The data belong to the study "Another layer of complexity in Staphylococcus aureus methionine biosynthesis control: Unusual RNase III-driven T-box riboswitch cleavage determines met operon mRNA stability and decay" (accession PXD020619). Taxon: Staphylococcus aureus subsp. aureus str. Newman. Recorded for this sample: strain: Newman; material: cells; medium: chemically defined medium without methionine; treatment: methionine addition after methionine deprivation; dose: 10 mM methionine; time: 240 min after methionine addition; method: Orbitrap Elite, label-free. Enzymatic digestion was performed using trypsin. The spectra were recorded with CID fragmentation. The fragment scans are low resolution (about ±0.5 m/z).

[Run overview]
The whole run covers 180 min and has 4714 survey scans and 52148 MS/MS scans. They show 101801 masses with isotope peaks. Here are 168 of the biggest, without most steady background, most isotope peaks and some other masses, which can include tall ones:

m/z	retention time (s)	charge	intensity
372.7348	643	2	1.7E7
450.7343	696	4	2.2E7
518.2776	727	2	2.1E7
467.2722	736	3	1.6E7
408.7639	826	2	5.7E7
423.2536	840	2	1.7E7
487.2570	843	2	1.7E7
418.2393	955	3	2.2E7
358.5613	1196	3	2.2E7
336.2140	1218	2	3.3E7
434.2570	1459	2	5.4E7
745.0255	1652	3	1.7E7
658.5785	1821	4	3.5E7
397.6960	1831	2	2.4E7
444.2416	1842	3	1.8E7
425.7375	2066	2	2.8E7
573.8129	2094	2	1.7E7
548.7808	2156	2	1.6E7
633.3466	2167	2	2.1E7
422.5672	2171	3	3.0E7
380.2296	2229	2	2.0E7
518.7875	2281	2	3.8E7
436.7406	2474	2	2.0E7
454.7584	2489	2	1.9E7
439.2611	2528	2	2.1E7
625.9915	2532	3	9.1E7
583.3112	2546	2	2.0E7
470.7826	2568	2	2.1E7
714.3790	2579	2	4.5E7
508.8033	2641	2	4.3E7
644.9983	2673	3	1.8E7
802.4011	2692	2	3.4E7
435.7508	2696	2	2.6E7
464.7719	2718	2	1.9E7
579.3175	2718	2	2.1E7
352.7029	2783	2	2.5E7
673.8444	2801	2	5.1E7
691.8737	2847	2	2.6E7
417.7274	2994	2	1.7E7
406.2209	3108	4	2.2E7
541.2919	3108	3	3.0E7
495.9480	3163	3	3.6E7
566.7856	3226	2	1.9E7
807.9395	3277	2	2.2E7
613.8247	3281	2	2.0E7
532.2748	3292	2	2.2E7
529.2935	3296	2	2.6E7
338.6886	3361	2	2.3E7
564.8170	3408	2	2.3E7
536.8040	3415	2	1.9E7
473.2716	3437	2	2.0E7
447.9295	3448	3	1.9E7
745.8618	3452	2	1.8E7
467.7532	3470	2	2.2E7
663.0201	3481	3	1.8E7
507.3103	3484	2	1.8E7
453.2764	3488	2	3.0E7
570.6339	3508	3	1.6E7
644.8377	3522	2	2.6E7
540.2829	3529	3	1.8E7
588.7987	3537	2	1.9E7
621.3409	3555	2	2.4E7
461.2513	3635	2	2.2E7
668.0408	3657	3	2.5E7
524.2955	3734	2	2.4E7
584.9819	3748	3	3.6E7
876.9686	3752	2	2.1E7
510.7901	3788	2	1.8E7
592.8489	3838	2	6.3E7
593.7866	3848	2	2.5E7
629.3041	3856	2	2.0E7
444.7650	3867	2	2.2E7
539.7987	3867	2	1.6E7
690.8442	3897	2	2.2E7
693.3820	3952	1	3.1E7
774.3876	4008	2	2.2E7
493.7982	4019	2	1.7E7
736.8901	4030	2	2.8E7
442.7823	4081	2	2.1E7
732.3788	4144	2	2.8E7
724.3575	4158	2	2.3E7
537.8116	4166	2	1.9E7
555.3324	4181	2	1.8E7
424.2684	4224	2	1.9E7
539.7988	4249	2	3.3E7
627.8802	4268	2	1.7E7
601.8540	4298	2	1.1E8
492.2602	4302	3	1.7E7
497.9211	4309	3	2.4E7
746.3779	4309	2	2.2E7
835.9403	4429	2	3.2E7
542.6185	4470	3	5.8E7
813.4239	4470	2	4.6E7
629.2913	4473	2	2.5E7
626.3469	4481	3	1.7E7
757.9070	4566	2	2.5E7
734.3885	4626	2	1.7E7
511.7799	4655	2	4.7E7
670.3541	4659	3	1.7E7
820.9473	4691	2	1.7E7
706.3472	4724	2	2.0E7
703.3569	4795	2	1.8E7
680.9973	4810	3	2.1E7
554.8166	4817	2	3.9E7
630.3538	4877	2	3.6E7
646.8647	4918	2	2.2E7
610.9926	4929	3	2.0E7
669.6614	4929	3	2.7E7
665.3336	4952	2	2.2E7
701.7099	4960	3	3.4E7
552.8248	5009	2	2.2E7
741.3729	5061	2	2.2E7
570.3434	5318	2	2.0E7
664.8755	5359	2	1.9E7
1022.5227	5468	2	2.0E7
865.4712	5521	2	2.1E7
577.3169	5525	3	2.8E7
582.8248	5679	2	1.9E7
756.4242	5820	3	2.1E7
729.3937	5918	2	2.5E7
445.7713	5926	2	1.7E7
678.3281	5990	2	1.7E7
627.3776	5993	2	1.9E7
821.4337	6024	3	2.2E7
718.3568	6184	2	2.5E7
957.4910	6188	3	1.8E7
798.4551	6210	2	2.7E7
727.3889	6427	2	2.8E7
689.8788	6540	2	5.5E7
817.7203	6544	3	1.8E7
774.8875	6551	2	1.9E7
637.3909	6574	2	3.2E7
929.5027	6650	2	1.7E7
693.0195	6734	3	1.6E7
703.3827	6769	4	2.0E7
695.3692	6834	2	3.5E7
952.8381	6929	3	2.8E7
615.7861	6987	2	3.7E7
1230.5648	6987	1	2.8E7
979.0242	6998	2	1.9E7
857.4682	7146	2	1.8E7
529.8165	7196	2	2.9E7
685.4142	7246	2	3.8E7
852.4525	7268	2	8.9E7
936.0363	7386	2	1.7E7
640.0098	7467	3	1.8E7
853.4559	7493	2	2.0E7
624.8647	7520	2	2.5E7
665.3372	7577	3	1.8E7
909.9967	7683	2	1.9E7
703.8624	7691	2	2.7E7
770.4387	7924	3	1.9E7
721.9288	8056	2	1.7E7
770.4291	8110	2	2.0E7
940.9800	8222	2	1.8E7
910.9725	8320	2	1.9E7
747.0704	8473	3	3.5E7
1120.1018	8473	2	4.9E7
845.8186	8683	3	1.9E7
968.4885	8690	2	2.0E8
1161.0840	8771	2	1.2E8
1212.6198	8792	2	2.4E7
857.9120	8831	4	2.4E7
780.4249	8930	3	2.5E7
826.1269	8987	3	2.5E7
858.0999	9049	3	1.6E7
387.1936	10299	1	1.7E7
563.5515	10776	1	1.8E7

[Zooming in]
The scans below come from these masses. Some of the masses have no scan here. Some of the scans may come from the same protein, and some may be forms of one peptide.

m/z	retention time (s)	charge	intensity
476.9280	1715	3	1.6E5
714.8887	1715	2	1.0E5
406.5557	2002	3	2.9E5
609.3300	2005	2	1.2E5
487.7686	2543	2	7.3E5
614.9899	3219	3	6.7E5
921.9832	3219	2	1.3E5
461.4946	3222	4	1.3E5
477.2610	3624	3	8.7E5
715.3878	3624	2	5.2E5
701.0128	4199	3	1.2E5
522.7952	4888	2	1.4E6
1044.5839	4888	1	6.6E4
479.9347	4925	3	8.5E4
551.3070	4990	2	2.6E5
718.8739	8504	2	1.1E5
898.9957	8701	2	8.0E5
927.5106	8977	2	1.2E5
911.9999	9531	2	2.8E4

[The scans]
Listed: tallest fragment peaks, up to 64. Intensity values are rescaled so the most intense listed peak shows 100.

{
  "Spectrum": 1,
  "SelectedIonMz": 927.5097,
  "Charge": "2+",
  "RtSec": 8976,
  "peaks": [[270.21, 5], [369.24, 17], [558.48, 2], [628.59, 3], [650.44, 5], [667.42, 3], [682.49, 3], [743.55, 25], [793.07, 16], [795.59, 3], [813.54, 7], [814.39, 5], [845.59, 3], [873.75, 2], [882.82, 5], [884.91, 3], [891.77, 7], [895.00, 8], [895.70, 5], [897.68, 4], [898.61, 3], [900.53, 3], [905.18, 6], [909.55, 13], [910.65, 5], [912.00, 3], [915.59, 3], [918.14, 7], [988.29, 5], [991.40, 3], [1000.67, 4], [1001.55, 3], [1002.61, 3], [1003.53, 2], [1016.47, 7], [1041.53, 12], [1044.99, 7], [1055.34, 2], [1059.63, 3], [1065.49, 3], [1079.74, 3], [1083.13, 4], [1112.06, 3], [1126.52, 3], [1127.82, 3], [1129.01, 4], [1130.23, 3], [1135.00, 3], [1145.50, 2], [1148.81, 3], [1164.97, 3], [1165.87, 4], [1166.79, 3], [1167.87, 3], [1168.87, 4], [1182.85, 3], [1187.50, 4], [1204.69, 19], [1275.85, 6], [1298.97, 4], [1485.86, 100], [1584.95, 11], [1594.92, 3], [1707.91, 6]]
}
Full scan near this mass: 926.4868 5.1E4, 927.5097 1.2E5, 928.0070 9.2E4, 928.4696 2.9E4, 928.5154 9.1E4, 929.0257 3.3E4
What each peak is:
- y5+, 667.42
- y6+, 814.39
- y8+, 1041.53
- y9+, 1204.69
- y12+, 1485.86
- y12++, 743.55
- y13+, 1584.95
- y13++, 793.07
- b2+, 270.21
- b3+, 369.24
- b6+, 650.44
- b7+, 813.54
- b13+, 1594.92
- b14+, 1707.91
- y9-NH3+, 1187.50
- b7-H2O+, 795.59
- b8-NH3+, 909.55
- b8-NH3+ 13C, 910.65
Best hit: [Carbamidomethyl]-VLVPLAYINFDEYIK [70%]; alternatively something unlisted [30%]
From: Aminoacyltransferase FemA (femA, P0A0A5), if the peptide is right

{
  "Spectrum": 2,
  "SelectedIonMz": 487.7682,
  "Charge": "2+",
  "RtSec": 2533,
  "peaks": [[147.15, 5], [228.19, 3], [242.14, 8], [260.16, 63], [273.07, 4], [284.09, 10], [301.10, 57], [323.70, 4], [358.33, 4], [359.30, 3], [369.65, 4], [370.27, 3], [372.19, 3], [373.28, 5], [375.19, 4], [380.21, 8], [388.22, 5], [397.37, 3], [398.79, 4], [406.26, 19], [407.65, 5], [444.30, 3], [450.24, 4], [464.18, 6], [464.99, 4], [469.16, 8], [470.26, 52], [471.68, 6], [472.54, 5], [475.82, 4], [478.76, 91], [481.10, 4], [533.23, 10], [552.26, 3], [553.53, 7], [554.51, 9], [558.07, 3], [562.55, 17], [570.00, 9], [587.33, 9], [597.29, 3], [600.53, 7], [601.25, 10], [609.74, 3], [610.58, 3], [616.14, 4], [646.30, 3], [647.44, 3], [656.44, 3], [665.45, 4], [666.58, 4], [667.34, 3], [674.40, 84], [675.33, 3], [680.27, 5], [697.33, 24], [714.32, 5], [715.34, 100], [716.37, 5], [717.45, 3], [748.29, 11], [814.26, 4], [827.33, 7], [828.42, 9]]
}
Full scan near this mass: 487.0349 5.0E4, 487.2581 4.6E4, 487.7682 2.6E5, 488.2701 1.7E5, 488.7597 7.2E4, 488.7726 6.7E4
What each peak is:
- y1+, 147.15
- y2+, 260.16
- y3+, 375.19
- y5+, 587.33
- y6+, 674.40
- y7++, 406.26
- b2+, 301.10
- b3+, 388.22
- b6+, 715.34
- b7+, 828.42
- y2-H2O+, 242.14
- y6-H2O+, 656.44
- b2-NH3+, 284.09
- b4-H2O+, 469.16
- b6-H2O+, 697.33
- a2+, 273.07
- precursor-H2O++, 478.76
- y6+ 13C, 675.33
- b6+ 13C, 716.37
Best hit: YHSVLDLK [99%]
From: Aminoacyltransferase FemA (femA, P0A0A5)

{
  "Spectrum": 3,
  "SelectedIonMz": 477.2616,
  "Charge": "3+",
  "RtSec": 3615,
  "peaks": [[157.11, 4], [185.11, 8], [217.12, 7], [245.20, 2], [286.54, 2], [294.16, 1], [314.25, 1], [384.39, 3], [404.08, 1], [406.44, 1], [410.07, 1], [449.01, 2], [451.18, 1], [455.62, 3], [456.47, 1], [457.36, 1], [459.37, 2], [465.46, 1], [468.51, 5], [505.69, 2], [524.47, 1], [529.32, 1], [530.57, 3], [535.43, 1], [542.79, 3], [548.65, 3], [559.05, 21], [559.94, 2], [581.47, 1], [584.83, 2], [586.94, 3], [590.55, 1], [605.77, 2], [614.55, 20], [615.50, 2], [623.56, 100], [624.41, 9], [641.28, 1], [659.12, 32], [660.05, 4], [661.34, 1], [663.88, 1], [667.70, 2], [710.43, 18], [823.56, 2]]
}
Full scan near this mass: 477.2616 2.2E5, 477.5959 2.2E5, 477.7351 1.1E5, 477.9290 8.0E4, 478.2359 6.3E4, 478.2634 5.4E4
What each peak is:
- y7++, 384.39
- y8++, 449.01
- y9++, 530.57
- y10++, 559.05
- y11++, 623.56
- y12++, 659.12
- b2+, 185.11
- y11-H2O++, 614.55
- a2+, 157.11
Best hit: LAEGYETHLVGIK [99%]
From: Aminoacyltransferase FemA (femA, P0A0A5)

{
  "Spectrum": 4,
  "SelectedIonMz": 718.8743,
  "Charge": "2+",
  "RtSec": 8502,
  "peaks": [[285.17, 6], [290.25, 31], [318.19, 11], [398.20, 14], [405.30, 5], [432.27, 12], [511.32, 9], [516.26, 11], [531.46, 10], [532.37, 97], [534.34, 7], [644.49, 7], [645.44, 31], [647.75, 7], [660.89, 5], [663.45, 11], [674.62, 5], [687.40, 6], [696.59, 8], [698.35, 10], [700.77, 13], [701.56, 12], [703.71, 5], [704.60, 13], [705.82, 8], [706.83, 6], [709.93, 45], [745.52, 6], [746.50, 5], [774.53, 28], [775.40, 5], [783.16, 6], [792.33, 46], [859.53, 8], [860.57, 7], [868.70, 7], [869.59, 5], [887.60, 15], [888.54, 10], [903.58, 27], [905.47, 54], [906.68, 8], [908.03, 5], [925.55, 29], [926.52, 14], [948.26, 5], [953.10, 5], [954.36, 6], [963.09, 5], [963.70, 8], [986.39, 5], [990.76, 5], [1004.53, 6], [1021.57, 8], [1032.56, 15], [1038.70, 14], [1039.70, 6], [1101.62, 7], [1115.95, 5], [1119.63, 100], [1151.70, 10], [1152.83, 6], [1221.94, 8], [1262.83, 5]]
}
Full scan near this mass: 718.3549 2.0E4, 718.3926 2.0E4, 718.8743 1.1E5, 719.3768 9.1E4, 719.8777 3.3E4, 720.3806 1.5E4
What each peak is:
- y4+, 532.37
- y5+, 645.44
- y6+, 774.53
- y7+, 903.58
- y8+, 1032.56
- y9+, 1119.63
- b2+, 318.19
- b3+, 405.30
- b4+, 534.34
- b5+, 663.45
- b6+, 792.33
- b7+, 905.47
- y9-H2O+, 1101.62
- b4-H2O+, 516.26
- a2+, 290.25
- precursor-H2O++, 709.93
Best hit: [Carbamidomethyl]-FLSEEELPIFR [70%]; alternatively something unlisted [30%]
From: Aminoacyltransferase FemA (femA, P0A0A5), if the peptide is right

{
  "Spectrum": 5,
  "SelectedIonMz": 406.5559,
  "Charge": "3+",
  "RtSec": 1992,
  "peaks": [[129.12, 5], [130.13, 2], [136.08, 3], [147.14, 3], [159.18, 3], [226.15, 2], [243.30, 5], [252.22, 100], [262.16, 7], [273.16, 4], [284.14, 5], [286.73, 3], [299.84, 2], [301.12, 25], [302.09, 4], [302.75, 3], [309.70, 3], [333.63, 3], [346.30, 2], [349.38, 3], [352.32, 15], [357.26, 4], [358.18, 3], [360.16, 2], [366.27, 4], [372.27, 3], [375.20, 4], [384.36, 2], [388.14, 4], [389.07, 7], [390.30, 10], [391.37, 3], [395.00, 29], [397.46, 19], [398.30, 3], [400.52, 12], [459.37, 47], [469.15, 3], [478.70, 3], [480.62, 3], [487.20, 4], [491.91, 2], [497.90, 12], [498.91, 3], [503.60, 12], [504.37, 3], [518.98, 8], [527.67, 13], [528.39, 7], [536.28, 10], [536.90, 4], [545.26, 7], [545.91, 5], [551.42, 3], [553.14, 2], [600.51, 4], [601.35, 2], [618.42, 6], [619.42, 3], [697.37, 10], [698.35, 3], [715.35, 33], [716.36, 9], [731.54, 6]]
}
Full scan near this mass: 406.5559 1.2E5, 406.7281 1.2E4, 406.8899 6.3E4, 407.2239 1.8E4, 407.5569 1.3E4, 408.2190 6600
Relative to scan 2, the neutral mass is about 243.12 Da heavier. The peaks in common include scan 2's b3+, b6+ and y1+. Shifted by that mass: scan 2's y3+ to 618.42 (y5+ here).
What each peak is:
- y1+, 147.14
- y2+, 262.16
- y3+, 390.30
- y4++, 252.22
- y5+, 618.42
- y5++, 309.70
- y6+, 731.54
- y6++, 366.27
- y8++, 459.37
- b3+, 388.14
- b4+, 487.20
- b6+, 715.35
- b9++, 536.28
- y1-H2O+, 129.12
- y3-H2O+, 372.27
- b6-H2O+, 697.37
- a2+, 273.16
- y9++ or b9-H2O++, 527.67
- precursor-H2O+++, 400.52
- y3+ 13C, 391.37
- y5+ 13C, 619.42
- b6-H2O+ 13C, 698.35
- b6+ 13C, 716.36
Best hit: YHSVLDLKDK [99%]
From: Aminoacyltransferase FemA (femA, P0A0A5)

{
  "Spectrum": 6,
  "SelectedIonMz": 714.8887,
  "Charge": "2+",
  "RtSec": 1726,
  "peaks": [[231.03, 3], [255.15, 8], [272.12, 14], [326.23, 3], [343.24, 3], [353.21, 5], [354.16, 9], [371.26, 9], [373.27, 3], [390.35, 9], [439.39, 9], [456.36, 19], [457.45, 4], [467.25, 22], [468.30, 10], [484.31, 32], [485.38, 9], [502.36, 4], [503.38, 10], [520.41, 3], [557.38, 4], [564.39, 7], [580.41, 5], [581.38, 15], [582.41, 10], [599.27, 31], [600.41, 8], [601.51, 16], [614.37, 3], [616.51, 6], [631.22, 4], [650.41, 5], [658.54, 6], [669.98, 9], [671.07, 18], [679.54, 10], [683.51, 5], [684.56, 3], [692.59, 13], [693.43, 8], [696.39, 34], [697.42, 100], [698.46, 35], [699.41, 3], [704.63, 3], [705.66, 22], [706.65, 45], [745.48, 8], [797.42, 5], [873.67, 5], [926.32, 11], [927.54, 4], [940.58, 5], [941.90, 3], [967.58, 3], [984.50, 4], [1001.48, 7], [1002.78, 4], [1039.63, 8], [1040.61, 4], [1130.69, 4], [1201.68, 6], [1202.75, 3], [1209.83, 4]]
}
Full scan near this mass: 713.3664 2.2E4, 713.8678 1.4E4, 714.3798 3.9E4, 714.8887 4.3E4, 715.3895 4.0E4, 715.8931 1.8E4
What each peak is:
- y3+, 390.35
- y4+, 503.38
- y5+, 616.51
- y6+, 745.48
- y7+, 873.67
- y9+, 1130.69
- y10+, 1201.68
- y10++, 601.51
- y11++, 658.54
- b8+, 926.32
- b9+, 1039.63
- b9+ 13C, 1040.61
- y10+ 13C, 1202.75
Best hit: LNAEQKEILNEK [99%]
From: Oligopeptide transport system permease protein (NWMN_0856, A0A0H3KFE0)

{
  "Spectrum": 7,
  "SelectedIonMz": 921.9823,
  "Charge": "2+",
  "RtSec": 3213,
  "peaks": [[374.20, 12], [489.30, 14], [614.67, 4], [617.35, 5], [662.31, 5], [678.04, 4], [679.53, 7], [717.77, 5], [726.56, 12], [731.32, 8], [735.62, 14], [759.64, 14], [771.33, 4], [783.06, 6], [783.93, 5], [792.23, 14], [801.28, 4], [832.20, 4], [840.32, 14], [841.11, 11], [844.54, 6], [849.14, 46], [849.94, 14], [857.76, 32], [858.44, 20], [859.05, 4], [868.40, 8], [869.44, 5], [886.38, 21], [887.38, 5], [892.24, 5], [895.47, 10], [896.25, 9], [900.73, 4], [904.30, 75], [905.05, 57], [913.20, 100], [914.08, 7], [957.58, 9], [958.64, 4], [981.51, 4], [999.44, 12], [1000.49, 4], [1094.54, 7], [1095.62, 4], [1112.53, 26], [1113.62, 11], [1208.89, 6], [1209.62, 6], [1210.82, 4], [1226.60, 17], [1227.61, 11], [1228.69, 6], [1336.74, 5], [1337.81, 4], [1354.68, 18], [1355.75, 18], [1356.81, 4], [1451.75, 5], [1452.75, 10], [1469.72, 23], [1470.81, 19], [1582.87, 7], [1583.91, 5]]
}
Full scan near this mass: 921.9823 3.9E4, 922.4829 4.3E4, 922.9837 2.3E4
What each peak is:
- y3+, 374.20
- y4+, 489.30
- y5+, 617.35
- y6+, 731.32
- y7+, 844.54
- y8+, 957.58
- y11++, 679.53
- y14++, 857.76
- b6+, 771.33
- b7+, 886.38
- b8+, 999.44
- b9+, 1112.53
- b10+, 1226.60
- b11+, 1354.68
- b12+, 1469.72
- b14++, 849.14
- b7-H2O+, 868.40
- b8-H2O+, 981.51
- b9-H2O+, 1094.54
- b10-NH3+, 1209.62
- b11-H2O+, 1336.74
- b12-H2O+, 1451.75
- b12-NH3+, 1452.75
- precursor-H2O++, 913.20
- b7+ 13C, 887.38
- y8+ 13C, 958.64
- b8+ 13C, 1000.49
- b9+ 13C, 1113.62
- b10+ 13C, 1227.61
- b11-H2O+ 13C, 1337.81
- b11+ 13C, 1355.75
- b12+ 13C, 1470.81
Best hit: ELNEERDILNKDLNK [99%]
From: Aminoacyltransferase FemA (femA, P0A0A5)

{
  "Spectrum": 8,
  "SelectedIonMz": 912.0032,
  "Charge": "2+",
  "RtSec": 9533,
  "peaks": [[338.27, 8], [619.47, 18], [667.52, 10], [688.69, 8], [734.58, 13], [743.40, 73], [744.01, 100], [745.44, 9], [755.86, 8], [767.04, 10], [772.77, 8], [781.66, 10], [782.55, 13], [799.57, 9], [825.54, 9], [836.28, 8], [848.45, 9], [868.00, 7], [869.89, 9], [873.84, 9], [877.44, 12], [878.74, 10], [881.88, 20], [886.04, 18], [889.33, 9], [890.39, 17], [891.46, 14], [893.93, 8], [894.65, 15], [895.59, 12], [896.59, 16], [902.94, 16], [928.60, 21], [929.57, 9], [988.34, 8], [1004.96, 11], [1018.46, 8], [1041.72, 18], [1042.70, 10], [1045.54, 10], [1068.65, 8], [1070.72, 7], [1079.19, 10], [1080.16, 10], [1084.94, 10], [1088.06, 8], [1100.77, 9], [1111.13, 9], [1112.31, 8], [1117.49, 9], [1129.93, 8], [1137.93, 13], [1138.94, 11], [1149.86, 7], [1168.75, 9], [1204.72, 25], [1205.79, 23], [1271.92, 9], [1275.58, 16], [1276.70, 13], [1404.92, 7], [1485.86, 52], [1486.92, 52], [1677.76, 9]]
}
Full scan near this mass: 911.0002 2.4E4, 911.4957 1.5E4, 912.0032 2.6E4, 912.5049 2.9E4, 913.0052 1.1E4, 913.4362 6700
What each peak is:
- y5+, 667.52
- y7+, 928.60
- y8+, 1041.72
- y9+, 1204.72
- y10+, 1275.58
- y12+, 1485.86
- y12++, 743.40
- b3+, 338.27
- b6+, 619.47
- b7+, 782.55
- b11+, 1271.92
- precursor-H2O++, 902.94
- y7+ 13C, 929.57
- y8+ 13C, 1042.70
- y9+ 13C, 1205.79
- y10+ 13C, 1276.70
- y12+ 13C, 1486.92
Best hit: [Delta:H(2)C(2)]-VLVPLAYINFDEYIK [85%]; alternatively something unlisted [15%]
From: Aminoacyltransferase FemA (femA, P0A0A5)

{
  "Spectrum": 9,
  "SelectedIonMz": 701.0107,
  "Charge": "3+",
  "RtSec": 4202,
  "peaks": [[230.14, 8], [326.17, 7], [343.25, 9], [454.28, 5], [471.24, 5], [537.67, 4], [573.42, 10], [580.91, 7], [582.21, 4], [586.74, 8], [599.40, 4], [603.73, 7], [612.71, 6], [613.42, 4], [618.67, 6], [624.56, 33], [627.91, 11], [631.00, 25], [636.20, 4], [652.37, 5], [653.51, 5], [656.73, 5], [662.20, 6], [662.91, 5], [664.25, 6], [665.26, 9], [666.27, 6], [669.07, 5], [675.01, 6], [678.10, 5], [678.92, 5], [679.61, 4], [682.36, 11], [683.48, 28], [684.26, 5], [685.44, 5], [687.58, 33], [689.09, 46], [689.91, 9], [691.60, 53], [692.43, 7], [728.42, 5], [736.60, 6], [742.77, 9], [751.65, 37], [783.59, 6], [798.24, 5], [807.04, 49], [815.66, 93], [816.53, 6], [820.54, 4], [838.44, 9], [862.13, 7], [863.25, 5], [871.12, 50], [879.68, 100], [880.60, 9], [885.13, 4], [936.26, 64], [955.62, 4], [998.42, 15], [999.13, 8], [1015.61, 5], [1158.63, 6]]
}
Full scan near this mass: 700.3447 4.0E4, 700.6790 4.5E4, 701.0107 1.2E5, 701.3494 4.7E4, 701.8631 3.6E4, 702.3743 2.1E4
What each peak is:
- y10++, 573.42
- y11++, 631.00
- y12++, 687.58
- y13++, 751.65
- y14++, 815.66
- y15++, 879.68
- y16++, 936.26
- y16+++, 624.56
- b2+, 230.14
- b3+, 343.25
- b4+, 471.24
- b5+, 599.40
- b8+, 955.62
- b3-NH3+, 326.17
- b4-NH3+, 454.28
- b5-NH3+, 582.21
- y13-H2O++ or y13-NH3++, 742.77
Best hit: DNLQQQLDANEQKIEEGK at M+1 [60%]; alternatively DNLQQQ[Deamidated]LDANEQKIEEGK [15%]; alternatively something unlisted [25%]
Deamidation and a 13C precursor both add about 1 Da.
From: Aminoacyltransferase FemA (femA, P0A0A5), if the peptide is right

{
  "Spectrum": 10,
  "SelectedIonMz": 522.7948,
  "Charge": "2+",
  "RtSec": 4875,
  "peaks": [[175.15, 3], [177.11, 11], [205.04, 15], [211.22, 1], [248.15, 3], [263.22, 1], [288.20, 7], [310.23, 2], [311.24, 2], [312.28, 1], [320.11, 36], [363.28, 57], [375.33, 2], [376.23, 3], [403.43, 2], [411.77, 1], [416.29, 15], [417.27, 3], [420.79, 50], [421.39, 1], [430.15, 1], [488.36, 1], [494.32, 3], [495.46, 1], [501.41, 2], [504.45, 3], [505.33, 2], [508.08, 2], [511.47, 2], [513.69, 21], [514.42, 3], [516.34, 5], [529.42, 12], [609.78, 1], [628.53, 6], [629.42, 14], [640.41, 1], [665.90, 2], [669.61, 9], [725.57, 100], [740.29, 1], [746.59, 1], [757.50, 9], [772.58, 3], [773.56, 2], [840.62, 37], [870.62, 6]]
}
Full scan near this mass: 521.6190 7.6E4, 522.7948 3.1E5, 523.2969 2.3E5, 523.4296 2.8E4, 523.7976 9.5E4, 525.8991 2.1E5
What each peak is:
- y1+, 175.15
- y2+, 288.20
- y3+, 416.29
- y4+, 529.42
- y5+, 628.53
- y6+, 725.57
- y6++, 363.28
- y7+, 840.62
- y7++, 420.79
- y8++, 494.32
- b2+, 205.04
- b3+, 320.11
- b4+, 417.27
- b5+, 516.34
- b6+, 629.42
- b7+, 757.50
- b8+, 870.62
- a2+, 177.11
- precursor-H2O++, 513.69
Best hit: GFDPVLQIR [99%]
From: Aminoacyltransferase FemA (femA, P0A0A5)

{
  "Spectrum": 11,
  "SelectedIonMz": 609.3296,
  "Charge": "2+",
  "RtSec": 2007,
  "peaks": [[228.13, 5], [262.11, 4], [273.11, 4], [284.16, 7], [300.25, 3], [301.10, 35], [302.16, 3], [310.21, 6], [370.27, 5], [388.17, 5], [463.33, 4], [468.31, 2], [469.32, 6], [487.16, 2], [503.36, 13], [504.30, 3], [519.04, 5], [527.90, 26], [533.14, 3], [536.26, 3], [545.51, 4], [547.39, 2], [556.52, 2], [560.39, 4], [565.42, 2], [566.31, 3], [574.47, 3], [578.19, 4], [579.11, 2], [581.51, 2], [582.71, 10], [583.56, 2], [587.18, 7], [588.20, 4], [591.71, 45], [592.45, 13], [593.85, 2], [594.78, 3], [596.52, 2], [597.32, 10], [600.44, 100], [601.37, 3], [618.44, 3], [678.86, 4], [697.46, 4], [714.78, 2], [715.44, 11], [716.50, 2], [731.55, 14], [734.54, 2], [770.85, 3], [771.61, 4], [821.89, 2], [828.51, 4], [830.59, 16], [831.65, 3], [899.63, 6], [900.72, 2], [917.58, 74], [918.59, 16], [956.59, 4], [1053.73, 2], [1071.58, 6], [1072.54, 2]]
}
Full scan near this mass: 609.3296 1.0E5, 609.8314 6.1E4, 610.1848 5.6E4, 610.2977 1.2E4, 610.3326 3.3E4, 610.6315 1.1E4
Same neutral mass as scan 5, at another charge and at about the same time. Recurring here: that scan's b3+, b4+, b6+, y2+, y5+ and y6+.
What each peak is:
- y2+, 262.11
- y4+, 503.36
- y5+, 618.44
- y6+, 731.55
- y7+, 830.59
- y8+, 917.58
- y9++, 527.90
- b2+, 301.10
- b3+, 388.17
- b4+, 487.16
- b6+, 715.44
- b7+, 828.51
- b8+, 956.59
- b9+, 1071.58
- y8-H2O+, 899.63
- b3-H2O+, 370.27
- b4-H2O+, 469.32
- b6-H2O+, 697.46
- a2+, 273.11
- y4+ 13C, 504.30
- b6+ 13C, 716.50
- y7+ 13C, 831.65
- y8-H2O+ 13C, 900.72
- y8+ 13C, 918.59
- b9+ 13C, 1072.54
Best hit: YHSVLDLKDK [99%]
From: Aminoacyltransferase FemA (femA, P0A0A5)

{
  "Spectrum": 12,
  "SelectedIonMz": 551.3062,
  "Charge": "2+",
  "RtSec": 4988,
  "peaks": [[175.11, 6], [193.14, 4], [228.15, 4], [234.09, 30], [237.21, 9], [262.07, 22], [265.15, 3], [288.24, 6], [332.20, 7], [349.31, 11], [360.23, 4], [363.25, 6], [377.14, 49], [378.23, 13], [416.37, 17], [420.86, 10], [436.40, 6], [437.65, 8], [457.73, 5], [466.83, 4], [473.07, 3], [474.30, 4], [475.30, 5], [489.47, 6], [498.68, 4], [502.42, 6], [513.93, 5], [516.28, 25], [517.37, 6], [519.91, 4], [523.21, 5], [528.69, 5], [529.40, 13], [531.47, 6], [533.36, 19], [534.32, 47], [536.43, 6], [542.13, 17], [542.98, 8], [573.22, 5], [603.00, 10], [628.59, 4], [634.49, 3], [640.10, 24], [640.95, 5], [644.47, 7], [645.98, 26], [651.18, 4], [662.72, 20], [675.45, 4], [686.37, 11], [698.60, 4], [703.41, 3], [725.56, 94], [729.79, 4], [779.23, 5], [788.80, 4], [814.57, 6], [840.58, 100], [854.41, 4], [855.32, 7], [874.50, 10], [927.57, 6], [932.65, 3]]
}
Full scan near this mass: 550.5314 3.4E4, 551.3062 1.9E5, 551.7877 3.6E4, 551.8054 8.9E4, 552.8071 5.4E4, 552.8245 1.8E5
Compared with scan 10, this peptide measures about 57.02 Da heavier. The peaks in common include that scan's y1+, y2+, y3+, y4+, y6+, y6++, y7+ and y7++. Shifted by that mass: that scan's b2+ to 262.07, b3+ to 377.14, b4+ to 474.30, b5+ to 573.22, b6+ to 686.37.
What each peak is:
- y1+, 175.11
- y2+, 288.24
- y3+, 416.37
- y4+, 529.40
- y6+, 725.56
- y6++, 363.25
- y7+, 840.58
- y7++, 420.86
- b2+, 262.07
- b3+, 377.14
- b4+, 474.30
- b5+, 573.22
- b6+, 686.37
- b7+, 814.57
- b8+, 927.57
- a2+, 234.09
- a3+, 349.31
- precursor-H2O++, 542.13
- b3+ 13C, 378.23
Best hit: [Carbamidomethyl]-GFDPVLQIR [70%]; alternatively something unlisted [30%]
From: Aminoacyltransferase FemA (femA, P0A0A5), if the peptide is right

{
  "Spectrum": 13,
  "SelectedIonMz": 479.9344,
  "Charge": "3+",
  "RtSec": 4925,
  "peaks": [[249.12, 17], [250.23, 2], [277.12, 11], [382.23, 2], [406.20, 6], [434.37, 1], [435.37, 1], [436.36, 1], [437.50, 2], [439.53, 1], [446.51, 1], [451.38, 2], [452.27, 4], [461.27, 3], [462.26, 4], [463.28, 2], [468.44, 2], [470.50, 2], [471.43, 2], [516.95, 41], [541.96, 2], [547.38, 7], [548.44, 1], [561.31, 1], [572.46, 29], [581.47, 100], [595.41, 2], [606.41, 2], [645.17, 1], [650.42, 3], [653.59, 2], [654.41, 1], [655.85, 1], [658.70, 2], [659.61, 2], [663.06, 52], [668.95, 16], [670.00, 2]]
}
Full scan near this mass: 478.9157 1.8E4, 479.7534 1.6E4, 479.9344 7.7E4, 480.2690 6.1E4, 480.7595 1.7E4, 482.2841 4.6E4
What each peak is:
- y4+, 547.38
- y8++, 516.95
- y9++, 581.47
- y10++, 663.06
- b2+, 277.12
- b3+, 406.20
- b5+, 650.42
- y9-H2O++, 572.46
- a2+, 249.12
- y4+ 13C, 548.44
Best hit: IYEPFLQPFRK [99%]
From: Uncharacterized protein (NWMN_1100, A0A0H3KCB8)

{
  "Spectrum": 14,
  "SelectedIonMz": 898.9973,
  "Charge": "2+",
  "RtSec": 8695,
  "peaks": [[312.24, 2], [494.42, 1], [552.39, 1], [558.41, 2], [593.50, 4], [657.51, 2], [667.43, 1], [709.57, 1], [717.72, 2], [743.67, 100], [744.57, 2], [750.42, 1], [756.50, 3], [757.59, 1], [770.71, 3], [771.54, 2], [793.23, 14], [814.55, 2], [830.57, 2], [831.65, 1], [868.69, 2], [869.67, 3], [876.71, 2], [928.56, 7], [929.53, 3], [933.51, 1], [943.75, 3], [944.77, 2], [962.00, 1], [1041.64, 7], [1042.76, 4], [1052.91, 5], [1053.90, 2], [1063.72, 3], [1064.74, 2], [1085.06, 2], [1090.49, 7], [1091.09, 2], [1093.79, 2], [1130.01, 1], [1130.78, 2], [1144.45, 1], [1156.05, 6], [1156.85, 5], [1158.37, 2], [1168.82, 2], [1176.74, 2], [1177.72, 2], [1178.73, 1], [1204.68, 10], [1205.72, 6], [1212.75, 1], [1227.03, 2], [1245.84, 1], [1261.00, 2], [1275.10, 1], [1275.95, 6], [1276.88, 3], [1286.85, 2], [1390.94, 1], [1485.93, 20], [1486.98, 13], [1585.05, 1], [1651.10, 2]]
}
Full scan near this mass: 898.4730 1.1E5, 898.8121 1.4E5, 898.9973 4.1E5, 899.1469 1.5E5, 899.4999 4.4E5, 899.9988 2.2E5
Relative to scan 8, this peptide measures about 26.01 Da lighter. Shared peaks include scan 8's y5+, y7+, y8+, y9+, y12+ and y12++. Moved by the same mass: scan 8's b3+ to 312.24, b6+ to 593.50, b7+ to 756.50, b11+ to 1245.84.
What each peak is:
- y4+, 552.39
- y5+, 667.43
- y6+, 814.55
- y7+, 928.56
- y8+, 1041.64
- y9+, 1204.68
- y12+, 1485.93
- y12++, 743.67
- y13++, 793.23
- b3+, 312.24
- b6+, 593.50
- b7+, 756.50
- b8+, 869.67
- b10+, 1130.78
- b11+, 1245.84
- b7+ 13C, 757.59
- y7+ 13C, 929.53
- y8+ 13C, 1042.76
- y9+ 13C, 1205.72
- y12+ 13C, 1486.98
Best hit: VLVPLAYINFDEYIK [99%]
From: Aminoacyltransferase FemA (femA, P0A0A5)

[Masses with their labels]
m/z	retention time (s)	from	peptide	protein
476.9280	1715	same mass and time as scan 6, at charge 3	LNAEQKEILNEK	Oligopeptide transport system permease protein (A0A0H3KFE0)
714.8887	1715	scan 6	LNAEQKEILNEK	Oligopeptide transport system permease protein (A0A0H3KFE0)
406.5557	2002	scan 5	YHSVLDLKDK	femA
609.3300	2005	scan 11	YHSVLDLKDK	femA
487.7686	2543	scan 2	YHSVLDLK	femA
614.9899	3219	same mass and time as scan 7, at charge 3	ELNEERDILNKDLNK	femA
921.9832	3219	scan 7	ELNEERDILNKDLNK	femA
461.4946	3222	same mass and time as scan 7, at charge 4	ELNEERDILNKDLNK	femA
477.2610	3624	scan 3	LAEGYETHLVGIK	femA
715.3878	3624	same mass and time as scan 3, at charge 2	LAEGYETHLVGIK	femA
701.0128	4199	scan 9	DNLQQQLDANEQKIEEGK at M+1 (uncertain)	femA, if the peptide is right
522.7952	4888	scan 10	GFDPVLQIR	femA
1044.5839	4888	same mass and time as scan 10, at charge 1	GFDPVLQIR	femA
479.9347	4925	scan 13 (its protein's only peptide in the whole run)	IYEPFLQPFRK	Uncharacterized protein (A0A0H3KCB8) (rests on one peptide)
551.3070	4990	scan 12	[Carbamidomethyl]-GFDPVLQIR (uncertain)	femA, if the peptide is right
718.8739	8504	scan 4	[Carbamidomethyl]-FLSEEELPIFR (uncertain)	femA, if the peptide is right
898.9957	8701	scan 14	VLVPLAYINFDEYIK	femA
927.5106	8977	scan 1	[Carbamidomethyl]-VLVPLAYINFDEYIK (uncertain)	femA, if the peptide is right
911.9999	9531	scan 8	[Delta:H(2)C(2)]-VLVPLAYINFDEYIK	femA

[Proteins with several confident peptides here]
- Scans 2, 3, 5, 7, 8, 10, 11 and 14: 6 peptides of Aminoacyltransferase FemA (femA, P0A0A5). These scans cover residues 34-46, 148-166 and 236-265 of its 420 residues. Scans 1, 4, 9 and 12 may belong here too.